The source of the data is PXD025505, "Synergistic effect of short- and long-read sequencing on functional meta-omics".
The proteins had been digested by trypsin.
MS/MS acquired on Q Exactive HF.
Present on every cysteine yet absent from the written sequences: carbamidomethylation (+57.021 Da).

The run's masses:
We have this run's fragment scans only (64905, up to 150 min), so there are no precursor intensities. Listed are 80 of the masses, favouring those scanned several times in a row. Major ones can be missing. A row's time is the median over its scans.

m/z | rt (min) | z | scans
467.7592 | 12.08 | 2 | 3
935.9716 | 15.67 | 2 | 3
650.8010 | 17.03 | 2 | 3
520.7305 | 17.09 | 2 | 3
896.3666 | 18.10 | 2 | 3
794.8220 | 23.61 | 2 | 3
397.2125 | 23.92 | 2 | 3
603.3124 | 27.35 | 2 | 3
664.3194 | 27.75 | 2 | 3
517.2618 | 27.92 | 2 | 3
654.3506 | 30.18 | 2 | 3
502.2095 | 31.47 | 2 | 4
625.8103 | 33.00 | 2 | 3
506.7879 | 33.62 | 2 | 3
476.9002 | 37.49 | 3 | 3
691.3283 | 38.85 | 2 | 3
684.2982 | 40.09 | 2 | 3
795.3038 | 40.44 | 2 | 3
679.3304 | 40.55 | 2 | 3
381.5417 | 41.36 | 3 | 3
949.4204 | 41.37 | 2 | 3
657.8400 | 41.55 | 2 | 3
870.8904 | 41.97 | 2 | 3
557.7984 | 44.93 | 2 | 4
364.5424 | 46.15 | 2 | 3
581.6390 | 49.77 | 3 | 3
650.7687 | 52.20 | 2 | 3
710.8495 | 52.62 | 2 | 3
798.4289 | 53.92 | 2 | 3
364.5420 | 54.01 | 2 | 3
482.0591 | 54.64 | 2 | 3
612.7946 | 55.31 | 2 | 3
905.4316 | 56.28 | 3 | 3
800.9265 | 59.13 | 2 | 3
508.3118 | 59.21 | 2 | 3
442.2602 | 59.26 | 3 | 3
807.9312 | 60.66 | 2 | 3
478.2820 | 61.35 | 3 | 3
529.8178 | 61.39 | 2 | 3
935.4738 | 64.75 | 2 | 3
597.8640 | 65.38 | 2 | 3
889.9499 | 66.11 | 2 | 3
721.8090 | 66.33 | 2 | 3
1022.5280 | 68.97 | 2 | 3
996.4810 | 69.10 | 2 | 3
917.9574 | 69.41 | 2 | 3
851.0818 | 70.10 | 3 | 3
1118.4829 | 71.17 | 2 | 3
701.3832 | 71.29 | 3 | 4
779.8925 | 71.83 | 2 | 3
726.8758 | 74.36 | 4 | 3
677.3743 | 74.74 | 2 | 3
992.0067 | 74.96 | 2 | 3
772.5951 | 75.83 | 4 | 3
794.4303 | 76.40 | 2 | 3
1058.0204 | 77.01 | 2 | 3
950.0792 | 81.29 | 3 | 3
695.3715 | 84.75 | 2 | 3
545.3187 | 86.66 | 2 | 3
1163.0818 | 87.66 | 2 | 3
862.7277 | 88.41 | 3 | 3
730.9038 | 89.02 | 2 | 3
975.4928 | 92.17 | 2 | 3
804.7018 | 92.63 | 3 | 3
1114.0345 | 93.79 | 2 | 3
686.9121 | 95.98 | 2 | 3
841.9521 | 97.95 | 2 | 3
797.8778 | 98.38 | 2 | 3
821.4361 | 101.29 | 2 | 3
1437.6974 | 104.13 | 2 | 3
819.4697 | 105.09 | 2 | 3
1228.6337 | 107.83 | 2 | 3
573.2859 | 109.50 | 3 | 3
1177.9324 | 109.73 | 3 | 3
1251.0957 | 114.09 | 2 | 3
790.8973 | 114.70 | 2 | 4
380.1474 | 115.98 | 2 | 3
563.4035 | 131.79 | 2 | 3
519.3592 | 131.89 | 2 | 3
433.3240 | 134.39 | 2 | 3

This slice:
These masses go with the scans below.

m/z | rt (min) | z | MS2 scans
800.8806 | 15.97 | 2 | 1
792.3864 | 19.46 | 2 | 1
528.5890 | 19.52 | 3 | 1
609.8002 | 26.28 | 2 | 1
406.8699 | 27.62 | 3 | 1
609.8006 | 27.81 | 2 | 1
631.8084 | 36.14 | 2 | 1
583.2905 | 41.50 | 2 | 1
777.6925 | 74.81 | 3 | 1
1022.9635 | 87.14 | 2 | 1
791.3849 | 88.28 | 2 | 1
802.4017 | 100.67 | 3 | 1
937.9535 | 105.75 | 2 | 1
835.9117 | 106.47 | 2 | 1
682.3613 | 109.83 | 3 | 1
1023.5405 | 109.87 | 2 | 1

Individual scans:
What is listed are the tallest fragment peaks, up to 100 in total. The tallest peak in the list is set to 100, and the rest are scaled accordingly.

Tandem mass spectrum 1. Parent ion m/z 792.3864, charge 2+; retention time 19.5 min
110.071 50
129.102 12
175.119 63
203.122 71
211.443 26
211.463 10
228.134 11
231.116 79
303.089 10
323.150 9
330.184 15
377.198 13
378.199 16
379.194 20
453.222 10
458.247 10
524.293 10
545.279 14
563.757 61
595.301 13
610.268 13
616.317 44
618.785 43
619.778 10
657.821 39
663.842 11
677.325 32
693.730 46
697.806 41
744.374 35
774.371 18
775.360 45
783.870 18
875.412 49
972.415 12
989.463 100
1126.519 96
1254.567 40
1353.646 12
Marked peaks:
m/z 110.071: imm. H
m/z 175.119: y1
m/z 203.122: a2
m/z 228.134: int. VQ
m/z 231.116: b2
m/z 330.184: b3
m/z 458.247: b4
m/z 545.279: y5
m/z 563.757: y10^2
m/z 595.301: b5
m/z 616.317: y6
m/z 677.325: y12^2
m/z 744.374: y7
m/z 783.870: p-NH3^2
m/z 875.412: y8
m/z 989.463: y9
m/z 1126.519: y10
m/z 1254.567: y11
m/z 1353.646: y12
Candidate: MVVQHNMQAANANR
ID confidence: probable

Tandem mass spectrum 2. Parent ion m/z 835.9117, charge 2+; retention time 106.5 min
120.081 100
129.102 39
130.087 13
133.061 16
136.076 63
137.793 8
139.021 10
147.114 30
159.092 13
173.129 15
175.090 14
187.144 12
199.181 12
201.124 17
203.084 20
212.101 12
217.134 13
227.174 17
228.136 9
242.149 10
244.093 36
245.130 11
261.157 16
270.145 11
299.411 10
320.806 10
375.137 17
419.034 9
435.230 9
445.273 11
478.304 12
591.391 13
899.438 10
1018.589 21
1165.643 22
Marked peaks:
m/z 120.081: imm. F
m/z 129.102: y1-H2O
m/z 130.087: y1-NH3
m/z 147.114: y1
m/z 175.090: a2
m/z 203.084: b2
m/z 244.093: int. AGD
m/z 375.137: b4
m/z 478.304: y4
m/z 591.391: y5
m/z 1018.589: y9
m/z 1165.643: y10
Candidate: MAGDMFDQAIIAFIK
ID confidence: probable

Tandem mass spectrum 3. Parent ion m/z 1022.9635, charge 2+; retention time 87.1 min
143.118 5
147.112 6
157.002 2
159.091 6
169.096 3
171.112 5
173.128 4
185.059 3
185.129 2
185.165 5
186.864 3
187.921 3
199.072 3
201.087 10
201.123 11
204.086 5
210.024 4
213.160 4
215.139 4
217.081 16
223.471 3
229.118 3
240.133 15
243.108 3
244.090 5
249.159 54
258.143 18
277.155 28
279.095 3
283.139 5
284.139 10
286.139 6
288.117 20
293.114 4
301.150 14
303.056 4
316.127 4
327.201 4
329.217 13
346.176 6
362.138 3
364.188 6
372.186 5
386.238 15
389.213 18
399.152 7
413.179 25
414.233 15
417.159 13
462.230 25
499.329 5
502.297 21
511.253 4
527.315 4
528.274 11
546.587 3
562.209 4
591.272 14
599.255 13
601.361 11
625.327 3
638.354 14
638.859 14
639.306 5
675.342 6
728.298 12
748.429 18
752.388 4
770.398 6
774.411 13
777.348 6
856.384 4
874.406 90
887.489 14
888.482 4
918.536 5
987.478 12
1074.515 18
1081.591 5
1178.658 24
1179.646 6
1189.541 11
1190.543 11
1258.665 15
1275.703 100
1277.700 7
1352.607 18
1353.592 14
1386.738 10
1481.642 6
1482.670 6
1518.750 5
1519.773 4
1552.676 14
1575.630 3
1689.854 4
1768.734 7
Marked peaks:
m/z 147.112: y1
m/z 159.091: imm. W
m/z 249.159: a2
m/z 258.143: y2-H2O
m/z 277.155: b2
m/z 288.117: int. SEA
m/z 346.176: b3-H2O
m/z 364.188: b3
m/z 413.179: int. PWE
m/z 417.159: int. SEAE
m/z 462.230: y3
m/z 591.272: y4
m/z 599.255: int. PWEW
m/z 728.298: int. PWEWE
m/z 777.348: y5
m/z 856.384: y6-H2O
m/z 874.406: y6
m/z 987.478: y7
m/z 1074.515: y8
m/z 1189.541: y9
m/z 1190.543: y9 isotope
m/z 1352.607: y10
m/z 1481.642: y11
m/z 1552.676: y12
m/z 1768.734: y14
Candidate: YISEAEYDSLPWEWEK
ID confidence: confident

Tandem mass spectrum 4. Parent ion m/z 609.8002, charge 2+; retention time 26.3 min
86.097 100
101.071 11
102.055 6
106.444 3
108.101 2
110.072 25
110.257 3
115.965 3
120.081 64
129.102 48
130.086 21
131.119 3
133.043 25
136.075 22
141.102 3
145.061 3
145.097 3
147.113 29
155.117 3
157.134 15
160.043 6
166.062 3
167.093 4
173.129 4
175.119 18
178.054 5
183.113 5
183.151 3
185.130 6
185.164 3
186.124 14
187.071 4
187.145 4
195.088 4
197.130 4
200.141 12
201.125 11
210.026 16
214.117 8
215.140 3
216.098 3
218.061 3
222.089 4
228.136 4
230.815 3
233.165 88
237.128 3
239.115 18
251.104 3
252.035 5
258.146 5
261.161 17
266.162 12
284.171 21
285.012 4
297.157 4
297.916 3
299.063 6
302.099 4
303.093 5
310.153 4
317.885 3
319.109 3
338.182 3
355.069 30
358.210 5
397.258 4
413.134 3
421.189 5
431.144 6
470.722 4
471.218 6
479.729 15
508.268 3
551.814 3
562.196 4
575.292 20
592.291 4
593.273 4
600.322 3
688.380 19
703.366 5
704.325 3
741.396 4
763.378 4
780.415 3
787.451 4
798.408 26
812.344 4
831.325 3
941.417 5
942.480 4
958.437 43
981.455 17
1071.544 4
Marked peaks:
m/z 86.097: imm. L/I
m/z 101.071: imm. Q
m/z 110.072: imm. H
m/z 120.081: imm. F
m/z 129.102: y1-H2O
m/z 130.086: y1-NH3
m/z 133.043: imm. C(cam)
m/z 147.113: y1
m/z 218.061: int. CG
m/z 233.165: a2
m/z 261.161: b2
m/z 266.162: y2-H2O
m/z 284.171: y2
m/z 319.109: int. CGT
m/z 397.258: y3
m/z 421.189: b3
m/z 470.722: y8-H2O^2
m/z 471.218: y8-NH3^2
m/z 479.729: y8^2
m/z 741.396: y6
m/z 780.415: y7-H2O
m/z 798.408: y7
m/z 941.417: y8-NH3
m/z 958.437: y8
m/z 1071.544: y9
Candidate: FICGTQDLHK
ID confidence: likely
Could also be: FICGTQDIHK (unlikely)
The sequence fits with Ile and with Leu.

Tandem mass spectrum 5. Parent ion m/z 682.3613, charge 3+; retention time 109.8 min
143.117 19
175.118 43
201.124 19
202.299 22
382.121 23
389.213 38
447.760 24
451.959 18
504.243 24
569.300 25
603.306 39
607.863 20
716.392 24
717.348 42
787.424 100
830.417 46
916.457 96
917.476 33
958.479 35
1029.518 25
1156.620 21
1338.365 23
Marked peaks:
m/z 175.118: y1
m/z 389.213: y3
m/z 504.243: y4
m/z 603.306: y5
m/z 716.392: y6
m/z 717.348: b6
m/z 787.424: y7
m/z 830.417: b7
m/z 916.457: y8
m/z 917.476: y16^2
m/z 958.479: b8
m/z 1029.518: b9
Candidate: IPVEDYIQAVEALVDVDR selected as M+1
ID confidence: confident

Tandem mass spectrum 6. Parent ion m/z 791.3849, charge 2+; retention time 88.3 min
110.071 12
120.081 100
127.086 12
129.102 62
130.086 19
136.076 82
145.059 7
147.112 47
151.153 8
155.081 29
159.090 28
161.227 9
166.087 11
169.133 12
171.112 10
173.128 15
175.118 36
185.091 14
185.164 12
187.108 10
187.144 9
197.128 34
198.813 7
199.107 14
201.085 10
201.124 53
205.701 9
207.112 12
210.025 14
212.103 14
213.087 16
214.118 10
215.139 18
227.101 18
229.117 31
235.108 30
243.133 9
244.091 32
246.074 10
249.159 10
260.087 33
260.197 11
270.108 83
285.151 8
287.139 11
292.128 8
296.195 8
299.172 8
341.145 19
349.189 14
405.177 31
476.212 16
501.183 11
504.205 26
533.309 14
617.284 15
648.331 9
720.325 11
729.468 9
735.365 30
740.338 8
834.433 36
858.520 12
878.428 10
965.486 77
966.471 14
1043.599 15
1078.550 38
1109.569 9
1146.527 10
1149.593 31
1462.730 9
Marked peaks:
m/z 127.086: a2
m/z 129.102: y1-H2O
m/z 130.086: y1-NH3
m/z 136.076: imm. Y
m/z 147.112: y1
m/z 155.081: b2
m/z 201.124: y2-NH3
m/z 270.108: b3
m/z 349.189: y3
m/z 476.212: a5
m/z 504.205: b5
m/z 533.309: y5
m/z 617.284: b6
m/z 648.331: y6
m/z 735.365: y7
m/z 834.433: y8
m/z 965.486: y9
m/z 1078.550: y10
m/z 1149.593: y11
Candidate: GPDYAIMVSDALMAK
ID confidence: confident

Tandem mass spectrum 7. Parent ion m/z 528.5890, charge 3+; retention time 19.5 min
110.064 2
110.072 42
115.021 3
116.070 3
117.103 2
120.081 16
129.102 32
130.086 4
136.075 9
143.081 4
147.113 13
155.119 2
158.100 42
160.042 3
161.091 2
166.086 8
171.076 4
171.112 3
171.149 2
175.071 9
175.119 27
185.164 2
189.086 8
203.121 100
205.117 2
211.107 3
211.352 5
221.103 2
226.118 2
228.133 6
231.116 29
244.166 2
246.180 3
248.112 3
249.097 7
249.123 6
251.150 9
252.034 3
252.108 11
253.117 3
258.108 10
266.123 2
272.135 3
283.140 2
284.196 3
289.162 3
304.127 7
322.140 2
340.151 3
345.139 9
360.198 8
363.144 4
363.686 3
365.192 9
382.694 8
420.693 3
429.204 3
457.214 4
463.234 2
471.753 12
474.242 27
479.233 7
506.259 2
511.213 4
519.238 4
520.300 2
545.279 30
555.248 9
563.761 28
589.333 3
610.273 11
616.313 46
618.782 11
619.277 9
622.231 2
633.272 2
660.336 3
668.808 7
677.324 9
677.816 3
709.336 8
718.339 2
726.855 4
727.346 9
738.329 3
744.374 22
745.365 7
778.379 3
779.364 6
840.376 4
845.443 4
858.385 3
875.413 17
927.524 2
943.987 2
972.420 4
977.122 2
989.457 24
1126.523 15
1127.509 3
The same neutral mass as scan 1, at another charge and at about the same time. Recurring here: that scan's y5, y6, y7, y8, y9, y10, y10^2 and y12^2.
Marked peaks:
m/z 110.072: imm. H
m/z 143.081: int. AA
m/z 175.119: y1
m/z 203.121: a2
m/z 228.133: int. VQ
m/z 231.116: b2
m/z 252.108: int. HN
m/z 266.123: int. QH
m/z 272.135: y2-NH3
m/z 289.162: y2
m/z 360.198: y3
m/z 365.192: int. VQH
m/z 420.693: b7^2
m/z 457.214: y4-NH3
m/z 474.242: y4
m/z 479.233: int. VQHN
m/z 545.279: y5
m/z 555.248: y10-NH3^2
m/z 563.761: y10^2
m/z 616.313: y6
m/z 619.277: y11-NH3^2
m/z 668.808: y12-NH3^2
m/z 677.324: y12^2
m/z 709.336: b6
m/z 718.339: y13-NH3^2
m/z 726.855: y13^2
m/z 727.346: y7-NH3
m/z 744.374: y7
m/z 840.376: b7
m/z 858.385: y8-NH3
m/z 875.413: y8
m/z 972.420: y9-NH3
m/z 989.457: y9
m/z 1126.523: y10
Candidate: MVVQHNMQAANANR
ID confidence: confident

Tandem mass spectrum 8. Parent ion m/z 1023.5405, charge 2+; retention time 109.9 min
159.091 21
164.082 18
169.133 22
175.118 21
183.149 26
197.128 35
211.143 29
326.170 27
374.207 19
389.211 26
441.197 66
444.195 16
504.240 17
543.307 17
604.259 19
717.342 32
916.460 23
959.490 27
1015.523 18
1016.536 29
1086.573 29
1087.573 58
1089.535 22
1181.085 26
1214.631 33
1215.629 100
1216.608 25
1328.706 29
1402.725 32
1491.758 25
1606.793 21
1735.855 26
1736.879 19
Marked peaks:
m/z 169.133: int. PV-CO
m/z 175.118: y1
m/z 183.149: a2
m/z 197.128: int. PV
m/z 211.143: b2
m/z 326.170: int. PVE
m/z 389.211: y3
m/z 441.197: int. PVED
m/z 504.240: y4
m/z 604.259: int. PVEDY
m/z 717.342: b6
m/z 916.460: y8
m/z 959.490: b8
m/z 1015.523: y9
m/z 1086.573: y10
m/z 1087.573: y10 isotope
m/z 1215.629: y11
m/z 1328.706: y12
m/z 1491.758: y13
m/z 1606.793: y14
m/z 1735.855: y15
Candidate: IPVEDYIQ[Deamidated]AVEALVDVDR selected as M+1
ID confidence: probable

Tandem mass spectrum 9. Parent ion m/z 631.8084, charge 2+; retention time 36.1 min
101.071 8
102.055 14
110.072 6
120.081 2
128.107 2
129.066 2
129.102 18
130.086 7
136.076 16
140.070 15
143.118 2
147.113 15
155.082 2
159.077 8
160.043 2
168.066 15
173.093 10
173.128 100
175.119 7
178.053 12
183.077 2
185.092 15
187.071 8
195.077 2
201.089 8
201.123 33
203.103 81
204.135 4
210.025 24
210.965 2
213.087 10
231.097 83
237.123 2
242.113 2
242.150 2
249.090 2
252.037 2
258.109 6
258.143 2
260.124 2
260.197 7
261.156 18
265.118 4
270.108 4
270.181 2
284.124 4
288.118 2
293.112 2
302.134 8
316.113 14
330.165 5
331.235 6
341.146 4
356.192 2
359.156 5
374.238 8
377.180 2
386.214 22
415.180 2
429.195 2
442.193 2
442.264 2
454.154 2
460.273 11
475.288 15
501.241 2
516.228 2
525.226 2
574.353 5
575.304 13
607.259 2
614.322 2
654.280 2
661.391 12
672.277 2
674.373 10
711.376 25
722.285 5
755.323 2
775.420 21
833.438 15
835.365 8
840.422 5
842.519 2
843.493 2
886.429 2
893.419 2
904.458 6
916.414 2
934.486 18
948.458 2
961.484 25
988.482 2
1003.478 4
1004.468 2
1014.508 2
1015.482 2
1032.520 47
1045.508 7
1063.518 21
Marked peaks:
m/z 102.055: imm. E
m/z 129.102: y1-H2O
m/z 130.086: y1-NH3
m/z 147.113: y1
m/z 203.103: a2
m/z 213.087: b2-H2O
m/z 231.097: b2
m/z 258.109: int. EAG
m/z 260.197: y2
m/z 270.108: int. GET-H2O
m/z 284.124: b3-H2O
m/z 288.118: int. GET
m/z 302.134: b3
m/z 316.113: int. DEA
m/z 330.165: int. ETV
m/z 331.235: y3
m/z 341.146: b4-H2O
m/z 359.156: b4
m/z 415.180: int. VDEA
m/z 429.195: int. DEAL
m/z 442.264: y4-H2O
m/z 460.273: y4
m/z 575.304: y5
m/z 674.373: y6
m/z 775.420: y7
m/z 904.458: y8
m/z 961.484: y9
m/z 1014.508: y10-H2O
m/z 1032.520: y10
Candidate: TEAGETVDEALK
ID confidence: confident

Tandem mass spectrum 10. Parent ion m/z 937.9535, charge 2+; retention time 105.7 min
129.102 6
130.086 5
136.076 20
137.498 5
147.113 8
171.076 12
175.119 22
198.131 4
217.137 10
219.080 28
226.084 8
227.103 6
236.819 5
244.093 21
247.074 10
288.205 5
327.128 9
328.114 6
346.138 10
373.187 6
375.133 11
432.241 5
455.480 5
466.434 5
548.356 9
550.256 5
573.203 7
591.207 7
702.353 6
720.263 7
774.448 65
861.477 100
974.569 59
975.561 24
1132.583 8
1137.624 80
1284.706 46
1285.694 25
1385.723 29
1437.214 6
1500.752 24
Marked peaks:
m/z 136.076: imm. Y
m/z 175.119: y1
m/z 219.080: a2
m/z 227.103: int. PE
m/z 244.093: int. QD
m/z 247.074: b2
m/z 288.205: y2
m/z 375.133: b3
m/z 548.356: y4
m/z 573.203: b5-H2O
m/z 591.207: b5
m/z 720.263: b6-H2O
m/z 774.448: y6
m/z 861.477: y7
m/z 974.569: y8
m/z 1137.624: y9
m/z 1284.706: y10
m/z 1385.723: y11
m/z 1500.752: y12
Candidate: DMQDTFYLSPEFLLR
ID confidence: confident

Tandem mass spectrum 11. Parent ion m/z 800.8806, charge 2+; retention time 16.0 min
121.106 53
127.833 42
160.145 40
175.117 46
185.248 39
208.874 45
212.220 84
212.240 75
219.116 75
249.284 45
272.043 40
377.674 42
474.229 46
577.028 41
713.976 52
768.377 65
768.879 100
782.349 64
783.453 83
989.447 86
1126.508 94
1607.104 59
Marked peaks:
m/z 175.117: y1
m/z 219.116: a2
m/z 474.229: b4
m/z 768.377: p-CH4SO^2
m/z 768.879: p-CH4SO^2 isotope
m/z 989.447: y9
m/z 1126.508: b10
Candidate: M[Oxidation]VVQHNMQAANANR selected as M+1
ID confidence: likely

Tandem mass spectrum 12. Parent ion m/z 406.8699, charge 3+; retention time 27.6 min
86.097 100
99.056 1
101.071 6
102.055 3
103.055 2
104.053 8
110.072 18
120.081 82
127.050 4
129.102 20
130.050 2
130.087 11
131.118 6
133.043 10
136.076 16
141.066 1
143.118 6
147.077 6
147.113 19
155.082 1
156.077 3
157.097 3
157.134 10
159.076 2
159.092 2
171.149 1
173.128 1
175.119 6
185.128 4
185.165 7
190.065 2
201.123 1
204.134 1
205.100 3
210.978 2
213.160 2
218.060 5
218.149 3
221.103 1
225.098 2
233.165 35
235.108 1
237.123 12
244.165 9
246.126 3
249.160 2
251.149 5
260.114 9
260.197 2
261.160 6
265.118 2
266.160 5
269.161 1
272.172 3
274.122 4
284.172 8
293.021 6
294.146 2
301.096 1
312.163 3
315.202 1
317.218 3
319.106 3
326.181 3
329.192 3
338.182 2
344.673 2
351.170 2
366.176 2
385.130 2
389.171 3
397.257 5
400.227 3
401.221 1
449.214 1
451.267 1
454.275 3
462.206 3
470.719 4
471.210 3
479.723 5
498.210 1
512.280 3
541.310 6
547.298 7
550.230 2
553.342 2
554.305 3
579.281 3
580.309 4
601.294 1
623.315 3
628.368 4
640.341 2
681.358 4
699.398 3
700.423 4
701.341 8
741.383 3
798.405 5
Marked peaks:
m/z 86.097: imm. L/I
m/z 101.071: imm. Q
m/z 110.072: imm. H
m/z 120.081: imm. F
m/z 129.102: y1-H2O
m/z 130.087: y1-NH3
m/z 133.043: imm. C(cam)
m/z 141.066: int. GT-H2O
m/z 147.113: y1
m/z 159.076: int. GT
m/z 190.065: int. CG-CO
m/z 218.060: int. CG
m/z 233.165: a2
m/z 246.126: int. IC-CO
m/z 251.149: int. LH
m/z 261.160: b2
m/z 266.160: y2-H2O
m/z 274.122: int. IC
m/z 284.172: y2
m/z 301.096: int. CGT-H2O
m/z 312.163: y5-NH3^2
m/z 319.106: int. CGT
m/z 366.176: int. DLH
m/z 397.257: y3
m/z 470.719: y8-H2O^2
m/z 471.210: y8-NH3^2
m/z 479.723: y8^2
m/z 512.280: y4
m/z 623.315: y5-NH3
m/z 640.341: y5
m/z 741.383: y6
m/z 798.405: y7
Candidate: FICGTQDLHK
ID confidence: likely
Could also be: FICGTQDIHK (unlikely)
The sequence fits with Ile and with Leu.

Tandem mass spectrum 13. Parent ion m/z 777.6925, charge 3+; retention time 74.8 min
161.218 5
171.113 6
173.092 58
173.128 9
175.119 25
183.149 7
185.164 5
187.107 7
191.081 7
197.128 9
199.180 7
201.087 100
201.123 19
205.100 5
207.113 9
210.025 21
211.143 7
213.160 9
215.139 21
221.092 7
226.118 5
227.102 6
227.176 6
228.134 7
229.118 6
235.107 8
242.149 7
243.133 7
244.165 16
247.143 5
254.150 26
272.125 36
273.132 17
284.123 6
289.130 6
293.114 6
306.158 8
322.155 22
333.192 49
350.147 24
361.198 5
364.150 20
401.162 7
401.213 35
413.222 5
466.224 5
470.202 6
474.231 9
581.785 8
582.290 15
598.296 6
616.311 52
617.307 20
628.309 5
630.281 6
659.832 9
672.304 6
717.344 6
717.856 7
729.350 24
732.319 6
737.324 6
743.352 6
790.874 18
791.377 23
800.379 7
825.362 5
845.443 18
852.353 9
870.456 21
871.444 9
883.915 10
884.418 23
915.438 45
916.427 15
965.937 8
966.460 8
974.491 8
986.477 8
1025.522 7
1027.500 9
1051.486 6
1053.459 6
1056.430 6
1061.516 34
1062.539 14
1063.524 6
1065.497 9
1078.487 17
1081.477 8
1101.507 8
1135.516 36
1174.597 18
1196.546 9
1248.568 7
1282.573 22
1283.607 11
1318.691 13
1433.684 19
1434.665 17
Marked peaks:
m/z 173.092: a2
m/z 201.087: b2
m/z 272.125: b3
m/z 284.123: int. PAD
m/z 333.192: y2
m/z 364.150: int. AEY
m/z 401.162: b4
m/z 470.202: int. PADW
m/z 598.296: y5-H2O
m/z 616.311: y5
m/z 659.832: y12^2
m/z 717.344: y13^2
m/z 790.874: y14^2
m/z 791.377: y14^2 isotope
m/z 845.443: y7
m/z 883.915: y15^2
m/z 884.418: y15^2 isotope
m/z 974.491: y8
m/z 1061.516: y9
m/z 1065.497: y18^2
m/z 1174.597: y10
m/z 1433.684: y13
Candidate: AEAEYWFDGSLSETKPADWK selected as M+1
ID confidence: confident

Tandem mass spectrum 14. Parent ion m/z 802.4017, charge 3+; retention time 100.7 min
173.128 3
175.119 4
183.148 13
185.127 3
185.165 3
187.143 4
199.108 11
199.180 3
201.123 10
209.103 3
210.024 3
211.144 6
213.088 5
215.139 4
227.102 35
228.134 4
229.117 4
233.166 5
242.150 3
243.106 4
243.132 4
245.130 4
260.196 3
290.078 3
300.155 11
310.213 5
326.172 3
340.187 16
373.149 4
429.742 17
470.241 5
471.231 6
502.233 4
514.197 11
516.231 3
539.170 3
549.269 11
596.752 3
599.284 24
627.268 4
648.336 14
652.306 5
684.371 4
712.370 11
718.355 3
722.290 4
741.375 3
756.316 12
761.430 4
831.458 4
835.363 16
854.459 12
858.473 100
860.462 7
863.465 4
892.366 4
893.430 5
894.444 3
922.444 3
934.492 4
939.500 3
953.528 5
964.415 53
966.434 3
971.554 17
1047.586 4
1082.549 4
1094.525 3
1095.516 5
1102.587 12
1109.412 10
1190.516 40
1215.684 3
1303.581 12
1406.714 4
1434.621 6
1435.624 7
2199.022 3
Marked peaks:
m/z 183.148: int. IP-CO
m/z 199.108: int. EP-CO
m/z 201.123: int. DI-CO
m/z 209.103: b2
m/z 211.144: int. IP
m/z 213.088: int. PD
m/z 215.139: int. IE-CO
m/z 227.102: int. EP
m/z 229.117: int. DI
m/z 243.132: int. IE
m/z 245.130: int. IM
m/z 260.196: y2
m/z 290.078: int. CE
m/z 310.213: int. PLV
m/z 340.187: int. IEP
m/z 429.742: y7^2
m/z 470.241: int. PLVC
m/z 502.233: int. LVCE
m/z 549.269: y4
m/z 599.284: int. PLVCE
m/z 648.336: y5
m/z 652.306: b11^2
m/z 712.370: int. PLVCEI
m/z 722.290: b6
m/z 756.316: int. PDWDIE
m/z 761.430: y6
m/z 835.363: b7
m/z 858.473: y7
m/z 964.415: b8
m/z 971.554: y8
m/z 1102.587: y9
m/z 1190.516: b10
m/z 1215.684: y10
m/z 1303.581: b11
m/z 1434.621: b12
m/z 1435.624: b12 isotope
Candidate: AHPDWDIEPEIMIPLVCEIK
ID confidence: confident

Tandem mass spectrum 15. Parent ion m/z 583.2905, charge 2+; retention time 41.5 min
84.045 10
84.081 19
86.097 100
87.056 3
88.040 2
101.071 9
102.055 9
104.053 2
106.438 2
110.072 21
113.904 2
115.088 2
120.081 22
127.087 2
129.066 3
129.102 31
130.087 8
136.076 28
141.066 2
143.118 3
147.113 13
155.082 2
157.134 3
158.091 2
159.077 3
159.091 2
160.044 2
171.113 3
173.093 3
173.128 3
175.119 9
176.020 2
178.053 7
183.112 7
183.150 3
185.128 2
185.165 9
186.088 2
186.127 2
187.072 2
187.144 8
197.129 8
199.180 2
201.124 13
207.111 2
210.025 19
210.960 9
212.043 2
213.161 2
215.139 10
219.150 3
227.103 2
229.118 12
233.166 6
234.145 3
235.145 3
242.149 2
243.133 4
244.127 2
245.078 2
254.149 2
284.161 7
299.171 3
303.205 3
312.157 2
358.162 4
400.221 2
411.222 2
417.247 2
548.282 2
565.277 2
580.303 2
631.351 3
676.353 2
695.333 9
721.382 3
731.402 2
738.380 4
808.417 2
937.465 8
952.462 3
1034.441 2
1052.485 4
Marked peaks:
m/z 84.045: imm. E-H2O
m/z 84.081: imm. K-NH3
m/z 86.097: imm. L/I
m/z 87.056: imm. N
m/z 88.040: imm. D
m/z 102.055: imm. E
m/z 129.102: y1-H2O
m/z 130.087: y1-NH3
m/z 136.076: imm. Y
m/z 147.113: y1
m/z 201.124: a2
m/z 229.118: b2
m/z 303.205: y3
m/z 358.162: b3
m/z 400.221: y4-NH3
m/z 417.247: y4
m/z 580.303: y5
m/z 695.333: y6
m/z 808.417: y7
m/z 937.465: y8
m/z 1052.485: y9
Candidate: IDEIDYNGVK
ID confidence: confident

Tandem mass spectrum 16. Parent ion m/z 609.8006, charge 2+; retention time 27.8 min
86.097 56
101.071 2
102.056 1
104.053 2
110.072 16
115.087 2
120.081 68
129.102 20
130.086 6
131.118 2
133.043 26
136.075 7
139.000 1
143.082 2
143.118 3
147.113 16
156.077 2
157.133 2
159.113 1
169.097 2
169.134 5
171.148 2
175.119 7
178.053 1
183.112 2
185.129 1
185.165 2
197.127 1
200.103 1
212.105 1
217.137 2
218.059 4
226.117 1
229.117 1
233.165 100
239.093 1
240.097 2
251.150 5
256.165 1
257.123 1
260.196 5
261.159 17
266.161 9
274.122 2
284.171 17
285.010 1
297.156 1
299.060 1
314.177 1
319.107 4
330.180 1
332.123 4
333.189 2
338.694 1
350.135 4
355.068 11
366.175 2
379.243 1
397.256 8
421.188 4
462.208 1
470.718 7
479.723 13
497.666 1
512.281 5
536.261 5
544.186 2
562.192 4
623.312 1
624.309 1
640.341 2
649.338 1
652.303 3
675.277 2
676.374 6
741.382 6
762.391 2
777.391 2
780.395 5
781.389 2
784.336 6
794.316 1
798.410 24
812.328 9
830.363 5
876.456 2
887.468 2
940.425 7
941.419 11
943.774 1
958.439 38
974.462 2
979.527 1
Marked peaks:
m/z 86.097: imm. L/I
m/z 101.071: imm. Q
m/z 110.072: imm. H
m/z 120.081: imm. F
m/z 129.102: y1-H2O
m/z 130.086: y1-NH3
m/z 133.043: imm. C(cam)
m/z 147.113: y1
m/z 218.059: int. CG
m/z 229.117: int. DL
m/z 233.165: a2
m/z 251.150: int. LH
m/z 261.159: b2
m/z 266.161: y2-H2O
m/z 274.122: int. IC
m/z 284.171: y2
m/z 319.107: int. CGT
m/z 366.175: int. DLH
m/z 379.243: y3-H2O
m/z 397.256: y3
m/z 421.188: b3
m/z 470.718: y8-H2O^2
m/z 479.723: y8^2
m/z 512.281: y4
m/z 536.261: y9^2
m/z 623.312: y5-NH3
m/z 640.341: y5
m/z 741.382: y6
m/z 780.395: y7-H2O
m/z 781.389: y7-NH3
m/z 798.410: y7
m/z 940.425: y8-H2O
m/z 941.419: y8-NH3
m/z 958.439: y8
Candidate: FICGTQDLHK
ID confidence: likely
Could also be: FICGTQDIHK (unlikely)
The sequence fits with Ile and with Leu.

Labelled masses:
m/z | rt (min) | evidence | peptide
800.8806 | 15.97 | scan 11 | M[Oxidation]VVQHNMQAANANR selected as M+1 (uncertain)
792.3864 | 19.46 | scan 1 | MVVQHNMQAANANR
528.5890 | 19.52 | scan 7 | MVVQHNMQAANANR
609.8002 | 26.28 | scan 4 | FICGTQDLHK (I or L uncertain)
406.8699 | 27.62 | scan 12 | FICGTQDLHK (I or L uncertain)
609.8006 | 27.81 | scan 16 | FICGTQDLHK (I or L uncertain)
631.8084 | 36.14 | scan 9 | TEAGETVDEALK
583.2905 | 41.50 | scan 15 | IDEIDYNGVK
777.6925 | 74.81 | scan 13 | AEAEYWFDGSLSETKPADWK selected as M+1
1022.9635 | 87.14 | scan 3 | YISEAEYDSLPWEWEK
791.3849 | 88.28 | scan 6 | GPDYAIMVSDALMAK
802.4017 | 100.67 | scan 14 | AHPDWDIEPEIMIPLVCEIK
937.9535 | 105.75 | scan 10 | DMQDTFYLSPEFLLR
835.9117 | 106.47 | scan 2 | MAGDMFDQAIIAFIK
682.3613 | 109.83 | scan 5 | IPVEDYIQAVEALVDVDR selected as M+1
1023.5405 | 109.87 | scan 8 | IPVEDYIQ[Deamidated]AVEALVDVDR selected as M+1